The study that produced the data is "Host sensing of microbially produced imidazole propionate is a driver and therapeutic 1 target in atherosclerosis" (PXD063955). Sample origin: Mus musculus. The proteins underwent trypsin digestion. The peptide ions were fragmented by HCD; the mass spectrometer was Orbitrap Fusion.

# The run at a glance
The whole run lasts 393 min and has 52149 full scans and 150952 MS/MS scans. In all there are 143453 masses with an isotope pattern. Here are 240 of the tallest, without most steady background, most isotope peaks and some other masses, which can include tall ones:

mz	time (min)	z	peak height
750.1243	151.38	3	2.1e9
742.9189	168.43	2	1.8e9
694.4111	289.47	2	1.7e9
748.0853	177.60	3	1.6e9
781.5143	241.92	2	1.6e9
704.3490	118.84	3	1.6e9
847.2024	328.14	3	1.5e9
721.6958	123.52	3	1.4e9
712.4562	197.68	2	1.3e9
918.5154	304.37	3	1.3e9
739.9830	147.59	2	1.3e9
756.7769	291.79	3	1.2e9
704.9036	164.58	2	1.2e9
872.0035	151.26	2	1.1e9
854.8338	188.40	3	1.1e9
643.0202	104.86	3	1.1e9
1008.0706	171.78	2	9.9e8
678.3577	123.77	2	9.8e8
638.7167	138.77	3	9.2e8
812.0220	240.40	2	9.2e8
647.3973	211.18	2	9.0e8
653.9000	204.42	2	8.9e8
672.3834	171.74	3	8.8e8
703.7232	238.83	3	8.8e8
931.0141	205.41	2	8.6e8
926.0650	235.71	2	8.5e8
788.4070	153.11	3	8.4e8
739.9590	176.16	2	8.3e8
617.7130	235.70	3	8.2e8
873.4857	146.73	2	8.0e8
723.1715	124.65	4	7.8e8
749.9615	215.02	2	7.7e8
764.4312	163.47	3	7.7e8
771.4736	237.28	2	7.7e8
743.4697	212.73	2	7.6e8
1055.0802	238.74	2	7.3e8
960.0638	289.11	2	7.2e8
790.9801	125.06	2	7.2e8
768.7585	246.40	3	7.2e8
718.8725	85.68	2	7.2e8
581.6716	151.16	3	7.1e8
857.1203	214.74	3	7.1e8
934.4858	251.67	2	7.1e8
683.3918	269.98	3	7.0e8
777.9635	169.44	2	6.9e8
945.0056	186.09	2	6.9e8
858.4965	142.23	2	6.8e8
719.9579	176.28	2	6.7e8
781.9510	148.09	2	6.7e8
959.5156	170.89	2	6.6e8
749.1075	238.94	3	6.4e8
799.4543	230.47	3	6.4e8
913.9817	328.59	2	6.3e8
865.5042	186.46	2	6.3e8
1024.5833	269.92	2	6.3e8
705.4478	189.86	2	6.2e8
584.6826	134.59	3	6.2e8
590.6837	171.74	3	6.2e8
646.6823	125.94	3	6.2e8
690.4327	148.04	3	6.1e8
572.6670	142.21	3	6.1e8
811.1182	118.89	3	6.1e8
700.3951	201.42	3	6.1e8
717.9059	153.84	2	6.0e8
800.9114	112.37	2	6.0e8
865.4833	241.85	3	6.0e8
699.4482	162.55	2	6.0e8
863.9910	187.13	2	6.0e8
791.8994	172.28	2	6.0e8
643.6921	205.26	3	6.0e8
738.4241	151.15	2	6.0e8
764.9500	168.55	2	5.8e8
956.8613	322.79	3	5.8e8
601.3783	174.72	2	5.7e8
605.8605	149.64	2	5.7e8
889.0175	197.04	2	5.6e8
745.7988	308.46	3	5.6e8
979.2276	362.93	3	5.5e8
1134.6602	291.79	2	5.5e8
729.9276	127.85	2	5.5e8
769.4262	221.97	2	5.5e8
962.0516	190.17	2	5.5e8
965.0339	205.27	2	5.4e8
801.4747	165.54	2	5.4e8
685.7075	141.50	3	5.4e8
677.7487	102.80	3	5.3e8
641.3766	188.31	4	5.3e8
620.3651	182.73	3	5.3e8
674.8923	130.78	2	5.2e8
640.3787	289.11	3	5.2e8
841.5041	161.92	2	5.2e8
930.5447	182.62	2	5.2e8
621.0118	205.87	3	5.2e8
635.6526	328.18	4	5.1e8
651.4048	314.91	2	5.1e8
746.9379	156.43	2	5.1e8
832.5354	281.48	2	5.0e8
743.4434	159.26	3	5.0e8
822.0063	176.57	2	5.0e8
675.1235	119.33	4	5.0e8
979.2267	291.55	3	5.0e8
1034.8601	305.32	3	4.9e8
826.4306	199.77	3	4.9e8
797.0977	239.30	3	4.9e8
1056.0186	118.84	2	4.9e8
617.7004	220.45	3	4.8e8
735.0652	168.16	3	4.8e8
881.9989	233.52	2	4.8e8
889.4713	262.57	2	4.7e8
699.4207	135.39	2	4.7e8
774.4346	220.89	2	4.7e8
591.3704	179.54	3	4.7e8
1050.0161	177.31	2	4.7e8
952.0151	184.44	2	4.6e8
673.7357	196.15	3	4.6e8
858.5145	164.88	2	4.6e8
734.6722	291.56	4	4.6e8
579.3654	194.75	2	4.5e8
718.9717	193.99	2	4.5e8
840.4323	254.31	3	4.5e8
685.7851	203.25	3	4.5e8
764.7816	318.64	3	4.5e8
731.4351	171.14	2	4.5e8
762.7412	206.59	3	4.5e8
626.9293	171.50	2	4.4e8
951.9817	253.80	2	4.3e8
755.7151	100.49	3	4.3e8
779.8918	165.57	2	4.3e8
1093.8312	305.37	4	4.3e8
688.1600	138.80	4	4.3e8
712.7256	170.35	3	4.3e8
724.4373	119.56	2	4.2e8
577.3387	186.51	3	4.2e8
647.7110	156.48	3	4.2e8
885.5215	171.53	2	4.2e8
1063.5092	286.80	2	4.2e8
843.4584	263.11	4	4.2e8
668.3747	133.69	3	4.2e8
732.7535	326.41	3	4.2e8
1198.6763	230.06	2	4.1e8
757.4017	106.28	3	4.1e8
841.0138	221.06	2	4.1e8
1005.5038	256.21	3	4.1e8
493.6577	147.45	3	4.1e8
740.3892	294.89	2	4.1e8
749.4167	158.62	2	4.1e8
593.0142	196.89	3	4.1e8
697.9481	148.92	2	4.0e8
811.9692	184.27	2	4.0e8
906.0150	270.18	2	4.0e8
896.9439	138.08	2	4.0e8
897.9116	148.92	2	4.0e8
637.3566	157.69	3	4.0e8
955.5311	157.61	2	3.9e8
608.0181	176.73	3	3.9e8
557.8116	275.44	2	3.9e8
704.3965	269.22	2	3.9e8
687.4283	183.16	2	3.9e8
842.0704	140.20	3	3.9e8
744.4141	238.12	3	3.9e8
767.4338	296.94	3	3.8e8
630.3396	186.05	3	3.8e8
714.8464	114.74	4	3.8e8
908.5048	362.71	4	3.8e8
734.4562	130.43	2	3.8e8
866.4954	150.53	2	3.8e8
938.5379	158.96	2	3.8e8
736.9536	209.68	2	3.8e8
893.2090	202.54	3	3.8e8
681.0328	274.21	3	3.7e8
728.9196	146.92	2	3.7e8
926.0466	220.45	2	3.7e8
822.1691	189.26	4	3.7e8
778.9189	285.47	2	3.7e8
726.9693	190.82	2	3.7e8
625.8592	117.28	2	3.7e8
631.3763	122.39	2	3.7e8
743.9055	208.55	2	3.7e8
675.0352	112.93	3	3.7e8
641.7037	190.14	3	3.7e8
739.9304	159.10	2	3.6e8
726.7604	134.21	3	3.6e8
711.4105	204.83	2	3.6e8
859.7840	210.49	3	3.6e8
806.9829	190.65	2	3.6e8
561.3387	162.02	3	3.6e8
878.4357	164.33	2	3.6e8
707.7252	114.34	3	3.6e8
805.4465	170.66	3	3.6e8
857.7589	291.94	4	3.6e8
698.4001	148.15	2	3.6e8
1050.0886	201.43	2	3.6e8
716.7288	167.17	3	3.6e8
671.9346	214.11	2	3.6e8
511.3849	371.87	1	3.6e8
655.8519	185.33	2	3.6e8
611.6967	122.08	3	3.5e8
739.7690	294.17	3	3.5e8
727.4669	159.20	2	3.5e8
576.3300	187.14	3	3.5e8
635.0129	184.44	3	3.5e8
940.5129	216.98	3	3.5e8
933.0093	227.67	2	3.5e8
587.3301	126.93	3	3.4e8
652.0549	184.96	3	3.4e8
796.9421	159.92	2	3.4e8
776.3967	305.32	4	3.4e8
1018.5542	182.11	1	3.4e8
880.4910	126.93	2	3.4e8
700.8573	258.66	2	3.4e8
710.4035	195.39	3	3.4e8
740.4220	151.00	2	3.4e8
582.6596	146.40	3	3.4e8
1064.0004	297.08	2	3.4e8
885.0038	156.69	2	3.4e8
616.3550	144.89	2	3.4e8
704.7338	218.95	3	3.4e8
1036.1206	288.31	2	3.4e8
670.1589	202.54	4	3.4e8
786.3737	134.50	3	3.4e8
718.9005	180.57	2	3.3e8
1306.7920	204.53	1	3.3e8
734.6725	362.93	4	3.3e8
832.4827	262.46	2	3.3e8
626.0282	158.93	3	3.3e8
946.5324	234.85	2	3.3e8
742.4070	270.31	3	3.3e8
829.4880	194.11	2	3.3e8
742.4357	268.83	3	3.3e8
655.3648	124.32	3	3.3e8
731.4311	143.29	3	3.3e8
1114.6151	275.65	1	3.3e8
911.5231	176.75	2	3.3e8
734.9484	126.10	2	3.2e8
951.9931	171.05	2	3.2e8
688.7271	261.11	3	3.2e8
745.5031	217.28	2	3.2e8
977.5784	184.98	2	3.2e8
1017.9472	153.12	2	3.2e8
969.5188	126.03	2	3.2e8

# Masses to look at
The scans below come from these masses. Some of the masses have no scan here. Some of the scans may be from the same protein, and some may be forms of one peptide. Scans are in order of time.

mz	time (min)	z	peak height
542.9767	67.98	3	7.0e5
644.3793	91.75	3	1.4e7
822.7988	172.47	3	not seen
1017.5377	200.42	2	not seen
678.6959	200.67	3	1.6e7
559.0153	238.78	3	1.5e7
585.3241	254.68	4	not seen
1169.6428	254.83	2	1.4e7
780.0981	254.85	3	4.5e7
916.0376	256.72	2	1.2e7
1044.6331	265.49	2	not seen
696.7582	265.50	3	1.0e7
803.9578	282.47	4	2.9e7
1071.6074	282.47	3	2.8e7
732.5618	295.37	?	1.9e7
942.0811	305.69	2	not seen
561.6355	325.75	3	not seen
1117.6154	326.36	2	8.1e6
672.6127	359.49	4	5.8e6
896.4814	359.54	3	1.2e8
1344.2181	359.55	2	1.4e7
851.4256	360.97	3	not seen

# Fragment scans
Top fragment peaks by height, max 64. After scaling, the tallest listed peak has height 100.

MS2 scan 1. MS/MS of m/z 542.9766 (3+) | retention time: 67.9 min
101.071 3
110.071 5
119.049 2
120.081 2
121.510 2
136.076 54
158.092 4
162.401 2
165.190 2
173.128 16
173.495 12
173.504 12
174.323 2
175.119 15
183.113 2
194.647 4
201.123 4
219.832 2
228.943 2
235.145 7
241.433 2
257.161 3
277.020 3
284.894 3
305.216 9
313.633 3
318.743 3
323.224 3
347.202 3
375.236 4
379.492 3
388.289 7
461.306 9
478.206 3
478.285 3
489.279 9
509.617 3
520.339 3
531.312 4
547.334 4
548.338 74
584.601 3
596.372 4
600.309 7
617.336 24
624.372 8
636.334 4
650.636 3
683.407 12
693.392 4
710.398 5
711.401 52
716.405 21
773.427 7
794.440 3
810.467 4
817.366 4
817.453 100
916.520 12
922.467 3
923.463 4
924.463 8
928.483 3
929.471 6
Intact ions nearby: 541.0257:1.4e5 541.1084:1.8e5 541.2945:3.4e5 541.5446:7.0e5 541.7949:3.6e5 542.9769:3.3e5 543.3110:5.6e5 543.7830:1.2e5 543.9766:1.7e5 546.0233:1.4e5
Likeliest peptide: DK(+304.21)YVTVQNTVR (0.99)
Source protein: Acyl-coenzyme A thioesterase 9, mitochondrial (Acot9, Q9R0X4) (or a close relative)
Peak labels: 175.119 = y1; 375.236 = y3; 489.279 = y4; 617.336 = y5; 716.405 = y6; 817.453 = y7; 916.520 = y8; 548.338 = b2; 711.401 = b3; 810.467 = b4; 158.092 = y1-NH3; 257.161 = y2-NH3; 600.309 = y5-NH3; 531.312 = b2-NH3; 693.392 = b3-H2O; 347.202 = b3-H2O++; 520.339 = a2; 683.407 = a3; 173.128 = int(VT-CO); 183.113 = int(VT-H2O); 201.123 = int(VT); 596.372 = int(K(+304.21)Y); 101.071 = imm Q; 136.076 = imm Y; 305.216 = tag ion

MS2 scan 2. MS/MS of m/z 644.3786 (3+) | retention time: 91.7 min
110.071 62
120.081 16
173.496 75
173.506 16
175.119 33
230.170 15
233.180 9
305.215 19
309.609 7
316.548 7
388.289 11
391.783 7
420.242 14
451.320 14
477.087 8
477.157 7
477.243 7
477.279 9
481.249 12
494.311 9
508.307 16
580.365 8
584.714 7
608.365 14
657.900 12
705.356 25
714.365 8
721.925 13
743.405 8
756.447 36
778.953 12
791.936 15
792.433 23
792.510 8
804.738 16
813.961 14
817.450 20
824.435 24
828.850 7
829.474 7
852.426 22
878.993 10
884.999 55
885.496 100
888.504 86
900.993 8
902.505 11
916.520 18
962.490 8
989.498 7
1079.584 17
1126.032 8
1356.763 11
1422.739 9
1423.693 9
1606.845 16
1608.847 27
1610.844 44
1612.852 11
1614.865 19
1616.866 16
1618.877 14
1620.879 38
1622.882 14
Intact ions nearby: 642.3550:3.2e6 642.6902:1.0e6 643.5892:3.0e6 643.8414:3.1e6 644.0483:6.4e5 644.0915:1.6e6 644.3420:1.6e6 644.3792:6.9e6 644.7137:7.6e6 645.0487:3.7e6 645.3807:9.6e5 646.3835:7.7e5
Relative to scan 1, this peptide measures about 304.21 Da heavier. The peaks in common include scan 1's y1, y7 and y8.
Likeliest peptide: (+304.21)-DK(+304.21)YVTVQNTVR (0.99)
Source protein: Acyl-coenzyme A thioesterase 9, mitochondrial (Acot9, Q9R0X4) (or a close relative)
Peak labels: 175.119 = y1; 817.450 = y7; 916.520 = y8; 1079.584 = y9; 756.447 = y10++; 420.242 = b1; 508.307 = b3++; 608.365 = b5++; 657.900 = b6++; 721.925 = b7++; 778.953 = b8++; 829.474 = b9++; 305.215 = tag ion

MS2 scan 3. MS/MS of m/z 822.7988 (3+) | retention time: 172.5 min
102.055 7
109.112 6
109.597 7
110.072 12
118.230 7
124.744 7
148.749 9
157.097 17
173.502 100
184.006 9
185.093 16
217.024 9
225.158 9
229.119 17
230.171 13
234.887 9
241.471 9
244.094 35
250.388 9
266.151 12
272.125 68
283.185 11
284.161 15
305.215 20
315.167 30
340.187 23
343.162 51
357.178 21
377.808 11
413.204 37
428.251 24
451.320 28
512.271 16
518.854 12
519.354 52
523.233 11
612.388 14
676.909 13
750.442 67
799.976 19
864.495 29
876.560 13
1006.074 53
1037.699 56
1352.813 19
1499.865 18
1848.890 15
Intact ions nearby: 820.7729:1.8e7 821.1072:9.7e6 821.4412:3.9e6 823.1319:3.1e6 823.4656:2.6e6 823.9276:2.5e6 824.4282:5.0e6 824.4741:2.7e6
Likeliest peptide: VGDAIPSVEVFEGEPGK(+304.21)K(+304.21) (0.99)
Source protein: Peroxiredoxin-5, mitochondrial (Prdx5, P99029)
Peak labels: 451.320 = y1; 1037.699 = y4; 519.354 = y4++; 612.388 = y6++; 1352.813 = y7; 676.909 = y7++; 1499.865 = y8; 750.442 = y8++; 799.976 = y9++; 864.495 = y10++; 1006.074 = y13++; 157.097 = b2; 272.125 = b3; 343.162 = b4; 315.167 = a4; 185.093 = int(PS); 229.119 = int(VE); 244.094 = int(GDA); 266.151 = int(PSV-H2O); 284.161 = int(PSV); 357.178 = int(GDAI); 413.204 = int(PSVE); 512.271 = int(PSVEV); 102.055 = imm E; 305.215 = tag ion

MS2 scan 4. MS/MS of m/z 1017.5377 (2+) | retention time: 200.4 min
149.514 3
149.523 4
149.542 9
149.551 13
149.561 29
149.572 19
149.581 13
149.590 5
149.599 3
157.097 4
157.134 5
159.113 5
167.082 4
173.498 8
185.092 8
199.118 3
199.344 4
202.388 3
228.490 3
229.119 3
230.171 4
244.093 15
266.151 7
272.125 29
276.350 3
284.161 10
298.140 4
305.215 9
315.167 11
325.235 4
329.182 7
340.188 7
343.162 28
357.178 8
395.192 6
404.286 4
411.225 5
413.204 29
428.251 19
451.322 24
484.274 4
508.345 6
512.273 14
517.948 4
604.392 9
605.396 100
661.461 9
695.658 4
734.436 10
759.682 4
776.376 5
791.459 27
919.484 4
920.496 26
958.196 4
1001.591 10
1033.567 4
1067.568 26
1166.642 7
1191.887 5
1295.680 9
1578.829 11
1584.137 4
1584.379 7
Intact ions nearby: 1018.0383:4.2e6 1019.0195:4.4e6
Relative to scan 3, this peptide measures about 432.31 Da lighter. The peaks in common include scan 3's b2, b3, b4 and y1. Shifted by that mass: scan 3's y4 to 605.396 (y3 here), y7 to 920.496 (y6 here), y8 to 1067.568 (y7 here).
Likeliest peptide: VGDAIPSVEVFEGEPGK(+304.21) (0.99)
Source protein: Peroxiredoxin-5, mitochondrial (Prdx5, P99029)
Peak labels: 451.322 = y1; 508.345 = y2; 605.396 = y3; 734.436 = y4; 791.459 = y5; 920.496 = y6; 1067.568 = y7; 1166.642 = y8; 1295.680 = y9; 1578.829 = y12; 157.097 = b2; 272.125 = b3; 343.162 = b4; 315.167 = a4; 167.082 = int(PS-H2O); 185.092 = int(PS); 229.119 = int(VE); 244.093 = int(GDA); 266.151 = int(PSV-H2O); 284.161 = int(PSV); 357.178 = int(GDAI); 413.204 = int(PSVE); 512.273 = int(PSVEV); 305.215 = tag ion

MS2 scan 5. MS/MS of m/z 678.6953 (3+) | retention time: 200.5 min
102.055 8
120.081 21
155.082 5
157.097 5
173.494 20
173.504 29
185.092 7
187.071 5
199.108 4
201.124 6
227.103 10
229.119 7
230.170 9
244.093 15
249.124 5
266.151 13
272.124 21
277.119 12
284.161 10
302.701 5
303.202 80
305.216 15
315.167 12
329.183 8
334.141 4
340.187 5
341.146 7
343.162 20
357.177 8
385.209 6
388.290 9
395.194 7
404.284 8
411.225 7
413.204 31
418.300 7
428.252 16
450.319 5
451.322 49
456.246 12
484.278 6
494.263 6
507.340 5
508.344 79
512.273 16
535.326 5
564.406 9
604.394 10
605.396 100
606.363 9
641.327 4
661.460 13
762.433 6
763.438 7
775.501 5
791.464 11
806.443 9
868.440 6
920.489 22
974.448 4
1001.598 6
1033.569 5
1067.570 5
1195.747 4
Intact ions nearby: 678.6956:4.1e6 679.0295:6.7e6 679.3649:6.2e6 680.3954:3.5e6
The same neutral mass as scan 4, in a different charge state and at about the same time. Recurring here: that scan's b2, b3, b4, y1, y2, y3, y5 and y7.
Likeliest peptide: VGDAIPSVEVFEGEPGK(+304.21) (0.99)
Source protein: Peroxiredoxin-5, mitochondrial (Prdx5, P99029)
Peak labels: 451.322 = y1; 508.344 = y2; 605.396 = y3; 303.202 = y3++; 791.464 = y5; 1067.570 = y7; 157.097 = b2; 272.124 = b3; 343.162 = b4; 456.246 = b5; 868.440 = b9; 315.167 = a4; 428.252 = a5; 155.082 = int(PG); 185.092 = int(PS); 187.071 = int(DA); 199.108 = int(EP-CO); 201.124 = int(VE-CO); 227.103 = int(EP); 229.119 = int(VE); 244.093 = int(GDA); 249.124 = int(FE-CO); 266.151 = int(PSV-H2O); 277.119 = int(FE); 284.161 = int(PSV); 334.141 = int(FEG); 341.146 = int(GEPG); 357.177 = int(GDAI); 413.204 = int(PSVE); 512.273 = int(PSVEV); 102.055 = imm E; 120.081 = imm F; 305.216 = tag ion

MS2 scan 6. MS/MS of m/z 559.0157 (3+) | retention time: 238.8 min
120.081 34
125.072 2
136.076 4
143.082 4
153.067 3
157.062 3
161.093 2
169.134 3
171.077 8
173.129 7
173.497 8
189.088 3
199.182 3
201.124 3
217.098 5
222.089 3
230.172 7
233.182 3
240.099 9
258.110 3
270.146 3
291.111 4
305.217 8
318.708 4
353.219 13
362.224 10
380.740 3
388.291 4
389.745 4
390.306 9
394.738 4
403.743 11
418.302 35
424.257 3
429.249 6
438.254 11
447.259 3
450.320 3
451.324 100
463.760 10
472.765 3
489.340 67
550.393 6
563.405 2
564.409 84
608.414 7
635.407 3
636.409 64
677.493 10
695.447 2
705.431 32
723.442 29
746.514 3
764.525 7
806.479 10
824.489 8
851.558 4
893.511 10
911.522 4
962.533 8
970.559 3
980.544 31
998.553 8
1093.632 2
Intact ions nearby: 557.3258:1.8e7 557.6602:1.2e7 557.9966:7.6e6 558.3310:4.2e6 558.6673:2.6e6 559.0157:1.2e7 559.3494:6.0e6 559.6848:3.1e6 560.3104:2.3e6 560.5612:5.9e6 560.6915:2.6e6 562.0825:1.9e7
Likeliest peptide: (+304.21)-IAFSTSSLLK(+304.21) (0.99)
Source protein: Acyl-coenzyme A thioesterase 9, mitochondrial (Acot9, Q9R0X4) (or a close relative)
Peak labels: 451.324 = y1; 564.409 = y2; 677.493 = y3; 764.525 = y4; 851.558 = y5; 418.302 = b1; 489.340 = b2; 636.409 = b3; 723.442 = b4; 824.489 = b5; 911.522 = b6; 998.553 = b7; 746.514 = y4-H2O; 705.431 = b4-H2O; 806.479 = b5-H2O; 893.511 = b6-H2O; 980.544 = b7-H2O; 1093.632 = b8-H2O; 390.306 = a1; 608.414 = a3; 695.447 = a4; 970.559 = a7; 161.093 = int(ST-CO); 171.077 = int(ST-H2O); 173.129 = int(SL-CO); 189.088 = int(ST); 201.124 = int(SL); 120.081 = imm F; 305.217 = tag ion

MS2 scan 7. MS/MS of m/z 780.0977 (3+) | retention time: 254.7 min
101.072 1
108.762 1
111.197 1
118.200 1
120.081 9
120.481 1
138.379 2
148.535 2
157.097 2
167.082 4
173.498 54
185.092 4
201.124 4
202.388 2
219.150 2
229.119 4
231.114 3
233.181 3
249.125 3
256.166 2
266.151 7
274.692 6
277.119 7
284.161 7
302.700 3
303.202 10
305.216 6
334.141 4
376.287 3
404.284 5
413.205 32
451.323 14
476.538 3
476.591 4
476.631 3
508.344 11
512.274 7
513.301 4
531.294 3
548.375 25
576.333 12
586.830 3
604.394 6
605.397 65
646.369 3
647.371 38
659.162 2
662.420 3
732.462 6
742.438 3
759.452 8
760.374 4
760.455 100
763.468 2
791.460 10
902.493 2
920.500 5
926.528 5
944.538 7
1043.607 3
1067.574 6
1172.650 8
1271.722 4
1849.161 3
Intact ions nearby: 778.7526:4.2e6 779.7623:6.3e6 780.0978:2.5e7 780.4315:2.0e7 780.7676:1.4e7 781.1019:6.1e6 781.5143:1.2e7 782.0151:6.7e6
Against scan 5, the neutral mass is about 304.21 Da heavier. Shared peaks include that scan's y1, y2, y3, y3++, y5 and y7. Moved by the same mass: scan 5's b3 to 576.333, b4 to 647.371, b5 to 760.455, b9 to 1172.650.
Likeliest peptide: (+304.21)-VGDAIPSVEVFEGEPGK(+304.21) (0.99)
Source protein: Peroxiredoxin-5, mitochondrial (Prdx5, P99029)
Peak labels: 451.323 = y1; 508.344 = y2; 605.397 = y3; 303.202 = y3++; 791.460 = y5; 920.500 = y6; 1067.574 = y7; 404.284 = b1; 576.333 = b3; 647.371 = b4; 760.455 = b5; 944.538 = b7; 1043.607 = b8; 1172.650 = b9; 1271.722 = b10; 902.493 = y6-H2O; 742.438 = b5-H2O; 926.528 = b7-H2O; 376.287 = a1; 732.462 = a5; 157.097 = int(PS-CO); 167.082 = int(PS-H2O); 185.092 = int(PS); 201.124 = int(VE-CO); 229.119 = int(VE); 249.125 = int(FE-CO); 266.151 = int(PSV-H2O); 277.119 = int(FE); 284.161 = int(PSV); 334.141 = int(FEG); 413.205 = int(PSVE); 512.274 = int(PSVEV); 120.081 = imm F; 305.216 = tag ion

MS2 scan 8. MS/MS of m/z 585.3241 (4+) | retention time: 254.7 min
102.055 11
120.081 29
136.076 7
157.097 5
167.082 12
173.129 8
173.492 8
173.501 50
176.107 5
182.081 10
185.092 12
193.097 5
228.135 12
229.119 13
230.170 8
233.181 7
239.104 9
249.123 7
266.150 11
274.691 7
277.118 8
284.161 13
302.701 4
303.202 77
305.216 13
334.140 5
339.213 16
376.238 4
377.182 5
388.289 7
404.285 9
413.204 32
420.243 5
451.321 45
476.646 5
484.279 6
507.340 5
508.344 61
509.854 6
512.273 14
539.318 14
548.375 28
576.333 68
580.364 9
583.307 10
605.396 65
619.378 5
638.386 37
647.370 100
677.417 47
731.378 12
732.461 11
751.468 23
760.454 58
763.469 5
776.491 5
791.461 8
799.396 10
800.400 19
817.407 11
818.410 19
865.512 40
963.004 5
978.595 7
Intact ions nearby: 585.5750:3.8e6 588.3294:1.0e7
The same neutral mass as scan 7, at another charge and at about the same time. Recurring here: that scan's b3, b4, b5, y1, y2, y3, y3++ and y5.
Likeliest peptide: (+304.21)-VGDAIPSVEVFEGEPGK(+304.21) (0.99)
Source protein: Peroxiredoxin-5, mitochondrial (Prdx5, P99029)
Peak labels: 451.321 = y1; 508.344 = y2; 605.396 = y3; 303.202 = y3++; 791.461 = y5; 404.285 = b1; 576.333 = b3; 647.370 = b4; 760.454 = b5; 619.378 = a4; 732.461 = a5; 157.097 = int(PS-CO); 167.082 = int(PS-H2O); 185.092 = int(PS); 229.119 = int(VE); 249.123 = int(FE-CO); 266.150 = int(PSV-H2O); 277.118 = int(FE); 284.161 = int(PSV); 334.140 = int(FEG); 413.204 = int(PSVE); 512.273 = int(PSVEV); 102.055 = imm E; 120.081 = imm F; 305.216 = tag ion

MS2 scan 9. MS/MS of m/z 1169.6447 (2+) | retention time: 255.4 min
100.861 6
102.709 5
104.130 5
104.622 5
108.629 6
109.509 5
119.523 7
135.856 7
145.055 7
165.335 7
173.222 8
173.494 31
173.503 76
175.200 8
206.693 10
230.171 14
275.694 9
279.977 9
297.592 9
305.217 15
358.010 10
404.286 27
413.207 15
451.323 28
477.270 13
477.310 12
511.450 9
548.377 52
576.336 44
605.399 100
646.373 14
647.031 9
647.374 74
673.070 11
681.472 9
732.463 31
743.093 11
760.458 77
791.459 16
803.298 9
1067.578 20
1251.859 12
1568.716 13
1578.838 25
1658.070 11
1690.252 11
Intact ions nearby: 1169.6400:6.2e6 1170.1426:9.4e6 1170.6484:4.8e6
The same neutral mass as scan 7, in a different charge state. Recurring here: scan 7's b1, b3, b4, b5, y1, y3, y5 and y7.
Likeliest peptide: (+304.21)-VGDAIPSVEVFEGEPGK(+304.21) (0.98)
Source protein: Peroxiredoxin-5, mitochondrial (Prdx5, P99029)
Peak labels: 451.323 = y1; 605.399 = y3; 791.459 = y5; 1067.578 = y7; 1578.838 = y12; 404.286 = b1; 576.336 = b3; 647.374 = b4; 760.458 = b5; 732.463 = a5; 413.207 = int(PSVE); 305.217 = tag ion

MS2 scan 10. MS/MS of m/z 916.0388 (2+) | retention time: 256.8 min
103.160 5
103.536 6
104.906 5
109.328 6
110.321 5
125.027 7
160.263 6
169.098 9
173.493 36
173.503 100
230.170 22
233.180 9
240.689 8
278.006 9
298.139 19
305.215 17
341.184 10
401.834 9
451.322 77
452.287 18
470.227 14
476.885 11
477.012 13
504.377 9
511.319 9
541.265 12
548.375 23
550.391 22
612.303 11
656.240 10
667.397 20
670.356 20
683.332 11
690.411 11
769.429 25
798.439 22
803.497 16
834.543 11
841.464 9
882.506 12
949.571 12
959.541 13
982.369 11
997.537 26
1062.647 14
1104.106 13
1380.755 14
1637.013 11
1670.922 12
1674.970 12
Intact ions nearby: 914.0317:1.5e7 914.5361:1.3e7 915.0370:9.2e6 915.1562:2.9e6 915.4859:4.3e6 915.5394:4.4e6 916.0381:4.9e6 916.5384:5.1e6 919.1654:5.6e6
Likeliest peptide: (+304.21)-FSMVIDNGIVK(+304.21) (0.99)
Source protein: Peroxiredoxin-5, mitochondrial (Prdx5, P99029)
Peak labels: 451.322 = y1; 550.391 = y2; 834.543 = y5; 949.571 = y6; 1062.647 = y7; 690.411 = y10++; 452.287 = b1; 670.356 = b3; 769.429 = b4; 882.506 = b5; 997.537 = b6; 1380.755 = b10; 511.319 = a2; 305.215 = tag ion

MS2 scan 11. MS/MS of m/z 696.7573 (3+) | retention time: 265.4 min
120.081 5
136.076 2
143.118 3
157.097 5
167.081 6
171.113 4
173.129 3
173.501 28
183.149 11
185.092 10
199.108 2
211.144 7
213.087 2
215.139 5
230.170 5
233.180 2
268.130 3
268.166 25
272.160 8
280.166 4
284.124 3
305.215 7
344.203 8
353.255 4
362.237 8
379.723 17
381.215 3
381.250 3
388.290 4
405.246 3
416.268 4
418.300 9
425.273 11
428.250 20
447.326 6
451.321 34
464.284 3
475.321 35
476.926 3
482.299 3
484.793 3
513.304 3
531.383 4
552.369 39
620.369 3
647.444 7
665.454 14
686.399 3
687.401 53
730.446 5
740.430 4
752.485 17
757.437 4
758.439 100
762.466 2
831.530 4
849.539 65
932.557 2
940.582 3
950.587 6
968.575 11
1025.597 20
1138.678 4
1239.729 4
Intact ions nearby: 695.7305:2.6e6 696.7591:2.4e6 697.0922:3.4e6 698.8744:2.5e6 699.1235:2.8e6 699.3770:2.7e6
Likeliest peptide: (+304.21)-GLPDAPLGLTPSLTK(+304.21) (0.99)
Source protein: Protein Wiz (Wiz, O88286)
Peak labels: 451.321 = y1; 552.369 = y2; 665.454 = y3; 752.485 = y4; 849.539 = y5; 425.273 = y5++; 950.587 = y6; 362.237 = b1; 475.321 = b2; 687.401 = b4; 758.439 = b5; 968.575 = b7; 1025.597 = b8; 1138.678 = b9; 1239.729 = b10; 647.444 = y3-H2O; 831.530 = y5-H2O; 416.268 = y5-H2O++; 740.430 = b5-H2O; 447.326 = a2; 730.446 = a5; 940.582 = a7; 143.118 = int(LG-CO); 157.097 = int(PS-CO); 167.081 = int(PS-H2O); 171.113 = int(LG); 183.149 = int(LP-CO); 185.092 = int(PS); 199.108 = int(TP); 211.144 = int(LP); 213.087 = int(PD); 215.139 = int(LT); 268.166 = int(PLG); 272.160 = int(GLT); 284.124 = int(PDA); 381.250 = int(PLGL); 482.299 = int(PLGLT); 305.215 = tag ion

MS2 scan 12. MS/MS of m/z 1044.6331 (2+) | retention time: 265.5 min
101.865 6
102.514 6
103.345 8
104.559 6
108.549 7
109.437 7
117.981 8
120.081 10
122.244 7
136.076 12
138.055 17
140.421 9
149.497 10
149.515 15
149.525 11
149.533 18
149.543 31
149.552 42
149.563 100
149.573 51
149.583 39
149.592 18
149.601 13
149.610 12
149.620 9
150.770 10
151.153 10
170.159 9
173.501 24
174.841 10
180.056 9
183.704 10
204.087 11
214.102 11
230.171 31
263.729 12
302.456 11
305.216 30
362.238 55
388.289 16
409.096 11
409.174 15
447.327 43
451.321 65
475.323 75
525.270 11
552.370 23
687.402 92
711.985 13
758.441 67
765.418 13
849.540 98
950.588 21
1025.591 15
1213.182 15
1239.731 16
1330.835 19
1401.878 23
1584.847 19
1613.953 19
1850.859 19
The same neutral mass as scan 11, in a different charge state and at about the same time. Shared peaks include scan 11's b4, b5, b8, b10, y1, y2, y5 and y6.
Likeliest peptide: (+304.21)-GLPDAPLGLTPSLTK(+304.21) (0.99)
Source protein: Protein Wiz (Wiz, O88286)
Peak labels: 451.321 = y1; 552.370 = y2; 849.540 = y5; 950.588 = y6; 1330.835 = y10; 1401.878 = y11; 1613.953 = y13; 362.238 = b1; 475.323 = b2; 687.402 = b4; 758.441 = b5; 1025.591 = b8; 1239.731 = b10; 447.327 = a2; 305.216 = tag ion

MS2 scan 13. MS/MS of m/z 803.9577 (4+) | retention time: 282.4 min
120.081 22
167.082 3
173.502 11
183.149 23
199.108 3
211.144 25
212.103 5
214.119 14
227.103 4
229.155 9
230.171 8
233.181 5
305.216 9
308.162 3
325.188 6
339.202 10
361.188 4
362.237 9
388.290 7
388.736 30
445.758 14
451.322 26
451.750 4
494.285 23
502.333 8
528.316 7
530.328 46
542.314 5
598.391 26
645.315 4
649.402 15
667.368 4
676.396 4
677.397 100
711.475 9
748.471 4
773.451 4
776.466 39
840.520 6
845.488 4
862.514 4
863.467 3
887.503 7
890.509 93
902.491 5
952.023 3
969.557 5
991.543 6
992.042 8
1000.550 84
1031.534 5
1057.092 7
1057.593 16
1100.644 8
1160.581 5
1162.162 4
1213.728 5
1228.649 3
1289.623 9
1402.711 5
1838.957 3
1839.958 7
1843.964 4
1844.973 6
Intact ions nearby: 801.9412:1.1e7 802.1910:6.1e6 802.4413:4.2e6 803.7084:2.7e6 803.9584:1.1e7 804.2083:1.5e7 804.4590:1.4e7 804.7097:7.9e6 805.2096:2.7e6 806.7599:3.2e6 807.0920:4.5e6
Likeliest peptide: (+304.21)-GPAFVNPLIPENK(+304.21)EEEELFK(+304.21) (0.99)
Source protein: Acyl-coenzyme A thioesterase 9, mitochondrial (Acot9, Q9R0X4)
Peak labels: 451.322 = y1; 598.391 = y2; 711.475 = y3; 840.520 = y4; 969.557 = y5; 887.503 = y9++; 952.023 = y10++; 1000.550 = y11++; 667.368 = y11+++; 1057.092 = y12++; 1162.162 = y14++; 362.237 = b1; 530.328 = b3; 677.397 = b4; 776.466 = b5; 890.509 = b6; 1100.644 = b8; 1213.728 = b9; 991.543 = y11-H2O++; 992.042 = y11-NH3++; 502.333 = a3; 649.402 = a4; 748.471 = a5; 862.514 = a6; 183.149 = int(PL-CO); 199.108 = int(PE-CO); 211.144 = int(PL); 212.103 = int(NP); 214.119 = int(VN); 227.103 = int(PE); 325.188 = int(NPL); 361.188 = int(FVN); 676.396 = int(ENK(+304.21)); 773.451 = int(PENK(+304.21)); 902.491 = int(PENK(+304.21)E); 1031.534 = int(PENK(+304.21)EE); 120.081 = imm F; 305.216 = tag ion; 1057.593 = y12++ M+1

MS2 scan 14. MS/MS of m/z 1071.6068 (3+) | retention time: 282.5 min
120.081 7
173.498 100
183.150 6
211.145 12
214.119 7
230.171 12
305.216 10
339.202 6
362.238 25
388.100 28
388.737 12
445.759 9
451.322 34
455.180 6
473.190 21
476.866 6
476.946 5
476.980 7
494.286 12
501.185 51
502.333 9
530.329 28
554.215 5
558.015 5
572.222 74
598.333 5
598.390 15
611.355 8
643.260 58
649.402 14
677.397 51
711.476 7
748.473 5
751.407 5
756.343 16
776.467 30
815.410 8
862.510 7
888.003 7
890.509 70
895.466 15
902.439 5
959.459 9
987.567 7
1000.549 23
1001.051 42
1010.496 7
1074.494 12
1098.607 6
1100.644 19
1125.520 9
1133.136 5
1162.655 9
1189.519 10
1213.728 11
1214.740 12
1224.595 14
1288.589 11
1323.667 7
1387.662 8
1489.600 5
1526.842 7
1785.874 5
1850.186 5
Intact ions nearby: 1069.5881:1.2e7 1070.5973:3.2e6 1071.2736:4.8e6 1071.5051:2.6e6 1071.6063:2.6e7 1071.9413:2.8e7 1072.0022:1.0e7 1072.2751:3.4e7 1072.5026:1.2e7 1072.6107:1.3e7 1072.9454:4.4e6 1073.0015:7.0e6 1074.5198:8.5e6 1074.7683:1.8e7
Same neutral mass as scan 13, at another charge and at about the same time. Recurring here: scan 13's b5, b6, b8, b9, y1, y2, y3 and y11++.
Likeliest peptide: (+304.21)-GPAFVNPLIPENK(+304.21)EEEELFK(+304.21) (0.99)
Source protein: Acyl-coenzyme A thioesterase 9, mitochondrial (Acot9, Q9R0X4)
Peak labels: 451.322 = y1; 598.390 = y2; 711.476 = y3; 1098.607 = y6; 1000.549 = y11++; 362.238 = b1; 530.329 = b3; 677.397 = b4; 776.467 = b5; 890.509 = b6; 987.567 = b7; 1100.644 = b8; 1213.728 = b9; 502.333 = a3; 649.402 = a4; 748.473 = a5; 862.510 = a6; 120.081 = imm F; 305.216 = tag ion; 1001.051 = y11++ M+1; 1214.740 = b9 M+1

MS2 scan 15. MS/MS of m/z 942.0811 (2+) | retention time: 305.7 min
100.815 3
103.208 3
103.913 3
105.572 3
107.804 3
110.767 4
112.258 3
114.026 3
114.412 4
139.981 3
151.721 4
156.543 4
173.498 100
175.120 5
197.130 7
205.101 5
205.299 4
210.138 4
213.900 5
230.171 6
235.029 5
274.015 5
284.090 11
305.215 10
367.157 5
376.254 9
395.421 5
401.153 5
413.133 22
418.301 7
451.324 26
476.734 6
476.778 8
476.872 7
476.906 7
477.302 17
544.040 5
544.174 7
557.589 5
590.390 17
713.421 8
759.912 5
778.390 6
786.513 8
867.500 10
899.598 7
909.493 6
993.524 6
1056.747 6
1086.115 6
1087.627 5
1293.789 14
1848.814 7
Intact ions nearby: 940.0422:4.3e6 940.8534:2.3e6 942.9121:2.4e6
Likeliest peptide: (+304.21)-ATLPVIATVFDK(+304.21) (0.99)
Source protein: Regulator of MON1-CCZ1 complex (Rmc1, Q8VC42)
Peak labels: 451.324 = y1; 713.421 = y3; 1293.789 = y9; 376.254 = b1; 477.302 = b2; 590.390 = b3; 786.513 = b5; 899.598 = b6; 305.215 = tag ion

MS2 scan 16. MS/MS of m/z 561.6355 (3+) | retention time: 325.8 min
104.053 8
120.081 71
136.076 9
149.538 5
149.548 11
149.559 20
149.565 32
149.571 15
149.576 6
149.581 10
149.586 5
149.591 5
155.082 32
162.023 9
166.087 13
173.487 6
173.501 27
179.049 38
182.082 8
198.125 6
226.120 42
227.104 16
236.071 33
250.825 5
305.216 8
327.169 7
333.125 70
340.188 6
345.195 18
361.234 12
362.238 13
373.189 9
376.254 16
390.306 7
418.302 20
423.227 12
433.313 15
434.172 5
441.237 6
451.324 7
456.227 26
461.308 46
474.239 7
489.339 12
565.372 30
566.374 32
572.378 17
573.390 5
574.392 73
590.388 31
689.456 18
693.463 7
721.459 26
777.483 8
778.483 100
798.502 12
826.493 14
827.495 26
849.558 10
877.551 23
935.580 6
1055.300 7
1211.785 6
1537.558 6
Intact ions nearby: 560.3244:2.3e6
Likeliest peptide: (+304.21)-GVLFGVPGAFTPGC(+57.02) (0.99)
Source protein: Peroxiredoxin-5, mitochondrial (Prdx5, P99029)
Peak labels: 179.049 = y1; 236.071 = y2; 333.125 = y3; 434.172 = y4; 362.238 = b1; 461.308 = b2; 574.392 = b3; 721.459 = b4; 778.483 = b5; 877.551 = b6; 433.313 = a2; 693.463 = a4; 849.558 = a6; 155.082 = int(PG); 226.120 = int(PGA); 373.189 = int(PGAF); 474.239 = int(PGAFT); 120.081 = imm F; 305.216 = tag ion

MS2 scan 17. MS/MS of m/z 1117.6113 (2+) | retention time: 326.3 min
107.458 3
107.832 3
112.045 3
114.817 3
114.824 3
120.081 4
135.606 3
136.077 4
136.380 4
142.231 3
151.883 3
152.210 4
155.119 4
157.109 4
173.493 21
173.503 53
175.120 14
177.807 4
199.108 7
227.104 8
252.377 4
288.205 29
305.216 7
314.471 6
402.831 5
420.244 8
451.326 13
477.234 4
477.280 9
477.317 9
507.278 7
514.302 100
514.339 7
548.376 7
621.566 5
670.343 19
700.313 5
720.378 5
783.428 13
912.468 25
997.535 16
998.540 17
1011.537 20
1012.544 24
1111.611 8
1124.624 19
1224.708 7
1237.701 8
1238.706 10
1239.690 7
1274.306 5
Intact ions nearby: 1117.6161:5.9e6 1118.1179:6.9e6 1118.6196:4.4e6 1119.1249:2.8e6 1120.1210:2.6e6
Likeliest peptide: (+304.21)-DSYIEVLLPLGTDPELR (0.90)
Source protein: Acyl-coenzyme A thioesterase 9, mitochondrial (Acot9, Q9R0X4) (or a close relative)
Peak labels: 175.120 = y1; 288.205 = y2; 514.302 = y4; 997.535 = y9; 420.244 = b1; 507.278 = b2; 670.343 = b3; 783.428 = b4; 912.468 = b5; 1011.537 = b6; 1124.624 = b7; 1237.701 = b8; 157.109 = y1-H2O; 199.108 = int(PE-CO); 227.104 = int(PE); 136.077 = imm Y; 305.216 = tag ion; 998.540 = y9 M+1; 1012.544 = b6 M+1; 1238.706 = b8 M+1

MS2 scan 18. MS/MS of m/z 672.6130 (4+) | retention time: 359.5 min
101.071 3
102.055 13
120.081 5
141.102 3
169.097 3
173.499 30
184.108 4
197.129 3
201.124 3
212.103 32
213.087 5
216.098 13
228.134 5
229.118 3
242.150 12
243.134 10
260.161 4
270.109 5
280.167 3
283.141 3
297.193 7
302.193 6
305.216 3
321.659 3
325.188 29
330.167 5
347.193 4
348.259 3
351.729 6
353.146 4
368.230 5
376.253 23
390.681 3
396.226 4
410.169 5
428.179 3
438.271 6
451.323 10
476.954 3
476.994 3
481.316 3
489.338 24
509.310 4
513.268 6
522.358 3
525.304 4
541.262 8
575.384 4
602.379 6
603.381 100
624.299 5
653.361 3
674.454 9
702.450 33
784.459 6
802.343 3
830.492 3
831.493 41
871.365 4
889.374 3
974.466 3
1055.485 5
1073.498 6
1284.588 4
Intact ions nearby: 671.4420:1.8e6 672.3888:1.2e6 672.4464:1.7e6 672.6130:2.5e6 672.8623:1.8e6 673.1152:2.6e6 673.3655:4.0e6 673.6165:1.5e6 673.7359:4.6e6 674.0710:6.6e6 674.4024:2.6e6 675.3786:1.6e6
Likeliest peptide: (+304.21)-ALNVEPDGTGLTC(+57.02)SLAPNILSQL (0.90)
Source protein: Peroxiredoxin-5, mitochondrial (Prdx5, P99029)
Peak labels: 260.161 = y2; 347.193 = y3; 784.459 = y7; 376.253 = b1; 489.338 = b2; 603.381 = b3; 702.450 = b4; 831.493 = b5; 242.150 = y2-H2O; 243.134 = y2-NH3; 330.167 = y3-NH3; 348.259 = a1; 575.384 = a3; 674.454 = a4; 141.102 = int(AP-CO); 169.097 = int(AP); 184.108 = int(PN-CO); 201.124 = int(SL); 212.103 = int(PN); 213.087 = int(PD); 216.098 = int(SQ); 228.134 = int(LN); 229.118 = int(VE); 270.109 = int(PDG); 283.141 = int(APN); 325.188 = int(PNI); 396.226 = int(LAPN); 428.179 = int(PDGTG); 438.271 = int(PNIL); 525.304 = int(PNILS); 541.262 = int(PDGTGL); 653.361 = int(PNILSQ); 101.071 = imm Q; 102.055 = imm E; 305.216 = tag ion

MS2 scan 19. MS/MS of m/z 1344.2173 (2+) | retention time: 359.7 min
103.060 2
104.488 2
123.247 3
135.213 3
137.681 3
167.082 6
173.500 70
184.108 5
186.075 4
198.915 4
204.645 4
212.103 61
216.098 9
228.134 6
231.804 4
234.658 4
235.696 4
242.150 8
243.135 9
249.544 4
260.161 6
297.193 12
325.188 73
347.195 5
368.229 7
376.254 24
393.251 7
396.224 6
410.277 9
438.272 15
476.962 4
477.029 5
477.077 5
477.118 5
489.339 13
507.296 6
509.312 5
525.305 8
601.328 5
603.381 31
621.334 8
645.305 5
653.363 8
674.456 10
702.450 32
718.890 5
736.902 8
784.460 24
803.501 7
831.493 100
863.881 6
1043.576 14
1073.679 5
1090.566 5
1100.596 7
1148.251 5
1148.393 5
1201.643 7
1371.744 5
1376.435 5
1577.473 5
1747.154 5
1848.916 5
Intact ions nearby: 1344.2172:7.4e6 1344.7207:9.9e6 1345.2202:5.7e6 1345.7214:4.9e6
The same neutral mass as scan 18, at another charge and at about the same time. The peaks in common include scan 18's b1, b2, b3, b4, b5, y2, y3 and y7.
Likeliest peptide: (+304.21)-ALNVEPDGTGLTC(+57.02)SLAPNILSQL (0.99)
Source protein: Peroxiredoxin-5, mitochondrial (Prdx5, P99029)
Peak labels: 260.161 = y2; 347.195 = y3; 784.460 = y7; 376.254 = b1; 489.339 = b2; 603.381 = b3; 702.450 = b4; 831.493 = b5; 1043.576 = b7; 1100.596 = b8; 1201.643 = b9; 1371.744 = b11; 242.150 = y2-H2O; 243.135 = y2-NH3; 674.456 = a4; 803.501 = a5; 216.098 = int(GTG); 325.188 = int(PNI); 396.224 = int(LAPN); 438.272 = int(PNIL); 525.305 = int(PNILS); 653.363 = int(PNILSQ)

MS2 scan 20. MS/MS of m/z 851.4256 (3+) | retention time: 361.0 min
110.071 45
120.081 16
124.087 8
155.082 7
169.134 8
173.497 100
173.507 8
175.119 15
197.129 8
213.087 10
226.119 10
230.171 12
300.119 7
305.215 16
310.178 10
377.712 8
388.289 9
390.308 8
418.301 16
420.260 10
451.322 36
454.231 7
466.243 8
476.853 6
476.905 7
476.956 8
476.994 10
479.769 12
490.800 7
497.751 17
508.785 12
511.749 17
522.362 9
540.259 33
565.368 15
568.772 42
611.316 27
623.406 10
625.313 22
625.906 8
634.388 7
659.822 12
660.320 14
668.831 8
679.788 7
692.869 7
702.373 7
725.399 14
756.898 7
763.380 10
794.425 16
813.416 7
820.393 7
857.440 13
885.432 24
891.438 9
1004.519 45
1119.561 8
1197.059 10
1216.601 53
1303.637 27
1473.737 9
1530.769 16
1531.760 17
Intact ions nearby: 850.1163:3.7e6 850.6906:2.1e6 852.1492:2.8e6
Likeliest peptide: (+304.21)-IFC(+57.02)C(+57.02)HGGLSPDLQSMEQIR (0.90)
Source protein: Serine/threonine-protein phosphatase PP1-beta catalytic subunit (Ppp1cb, P62141) (or a close relative)
Peak labels: 175.119 = y1; 763.380 = y6; 891.438 = y7; 1004.519 = y8; 1119.561 = y9; 1216.601 = y10; 1303.637 = y11; 1473.737 = y13; 1530.769 = y14; 418.301 = b1; 565.368 = b2; 725.399 = b3; 885.432 = b4; 511.749 = b5++; 540.259 = b6++; 568.772 = b7++; 625.313 = b8++; 668.831 = b9++; 659.822 = b9-H2O++; 390.308 = a1; 857.440 = a4; 213.087 = int(PD); 300.119 = int(SPD); 454.231 = int(PDLQ); 110.071 = imm H; 120.081 = imm F; 305.215 = tag ion; 660.320 = b9-H2O++ M+1; 1531.760 = y14 M+1

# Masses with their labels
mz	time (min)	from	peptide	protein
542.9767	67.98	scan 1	DK(+304.21)YVTVQNTVR	Acot9 (or a close relative)
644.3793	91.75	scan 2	(+304.21)-DK(+304.21)YVTVQNTVR	Acot9 (or a close relative)
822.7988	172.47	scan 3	VGDAIPSVEVFEGEPGK(+304.21)K(+304.21)	Prdx5
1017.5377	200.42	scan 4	VGDAIPSVEVFEGEPGK(+304.21)	Prdx5
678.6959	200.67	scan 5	VGDAIPSVEVFEGEPGK(+304.21)	Prdx5
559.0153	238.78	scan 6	(+304.21)-IAFSTSSLLK(+304.21)	Acot9 (or a close relative)
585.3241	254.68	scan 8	(+304.21)-VGDAIPSVEVFEGEPGK(+304.21)	Prdx5
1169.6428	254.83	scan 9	(+304.21)-VGDAIPSVEVFEGEPGK(+304.21)	Prdx5
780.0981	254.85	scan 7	(+304.21)-VGDAIPSVEVFEGEPGK(+304.21)	Prdx5
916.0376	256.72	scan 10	(+304.21)-FSMVIDNGIVK(+304.21)	Prdx5
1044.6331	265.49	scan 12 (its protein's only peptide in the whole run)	(+304.21)-GLPDAPLGLTPSLTK(+304.21)	Wiz (rests on one peptide)
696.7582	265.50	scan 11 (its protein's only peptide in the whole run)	(+304.21)-GLPDAPLGLTPSLTK(+304.21)	Wiz (rests on one peptide)
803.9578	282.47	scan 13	(+304.21)-GPAFVNPLIPENK(+304.21)EEEELFK(+304.21)	Acot9
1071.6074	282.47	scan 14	(+304.21)-GPAFVNPLIPENK(+304.21)EEEELFK(+304.21)	Acot9
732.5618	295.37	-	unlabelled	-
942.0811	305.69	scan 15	(+304.21)-ATLPVIATVFDK(+304.21)	Rmc1
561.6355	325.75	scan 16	(+304.21)-GVLFGVPGAFTPGC(+57.02)	Prdx5
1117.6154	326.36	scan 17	(+304.21)-DSYIEVLLPLGTDPELR	Acot9 (or a close relative)
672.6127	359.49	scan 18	(+304.21)-ALNVEPDGTGLTC(+57.02)SLAPNILSQL	Prdx5
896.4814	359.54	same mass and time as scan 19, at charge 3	(+304.21)-ALNVEPDGTGLTC(+57.02)SLAPNILSQL	Prdx5
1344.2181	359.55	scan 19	(+304.21)-ALNVEPDGTGLTC(+57.02)SLAPNILSQL	Prdx5
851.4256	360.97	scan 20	(+304.21)-IFC(+57.02)C(+57.02)HGGLSPDLQSMEQIR	Ppp1cb (or a close relative)

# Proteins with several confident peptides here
- Scans 1, 2, 6, 13, 14 and 17: 4 peptides of Acyl-coenzyme A thioesterase 9, mitochondrial (Acot9, Q9R0X4). These scans cover residues 84-111, 212-231 and 241-250 of its 439 residues. 3 of the peptides could also come from a close relative.
- Scans 3, 4, 5, 7, 8, 9, 10, 16, 18 and 19: 5 peptides of Peroxiredoxin-5, mitochondrial (Prdx5, P99029). These scans cover residues 54-71, 83-96 and 177-210 of its 210 residues.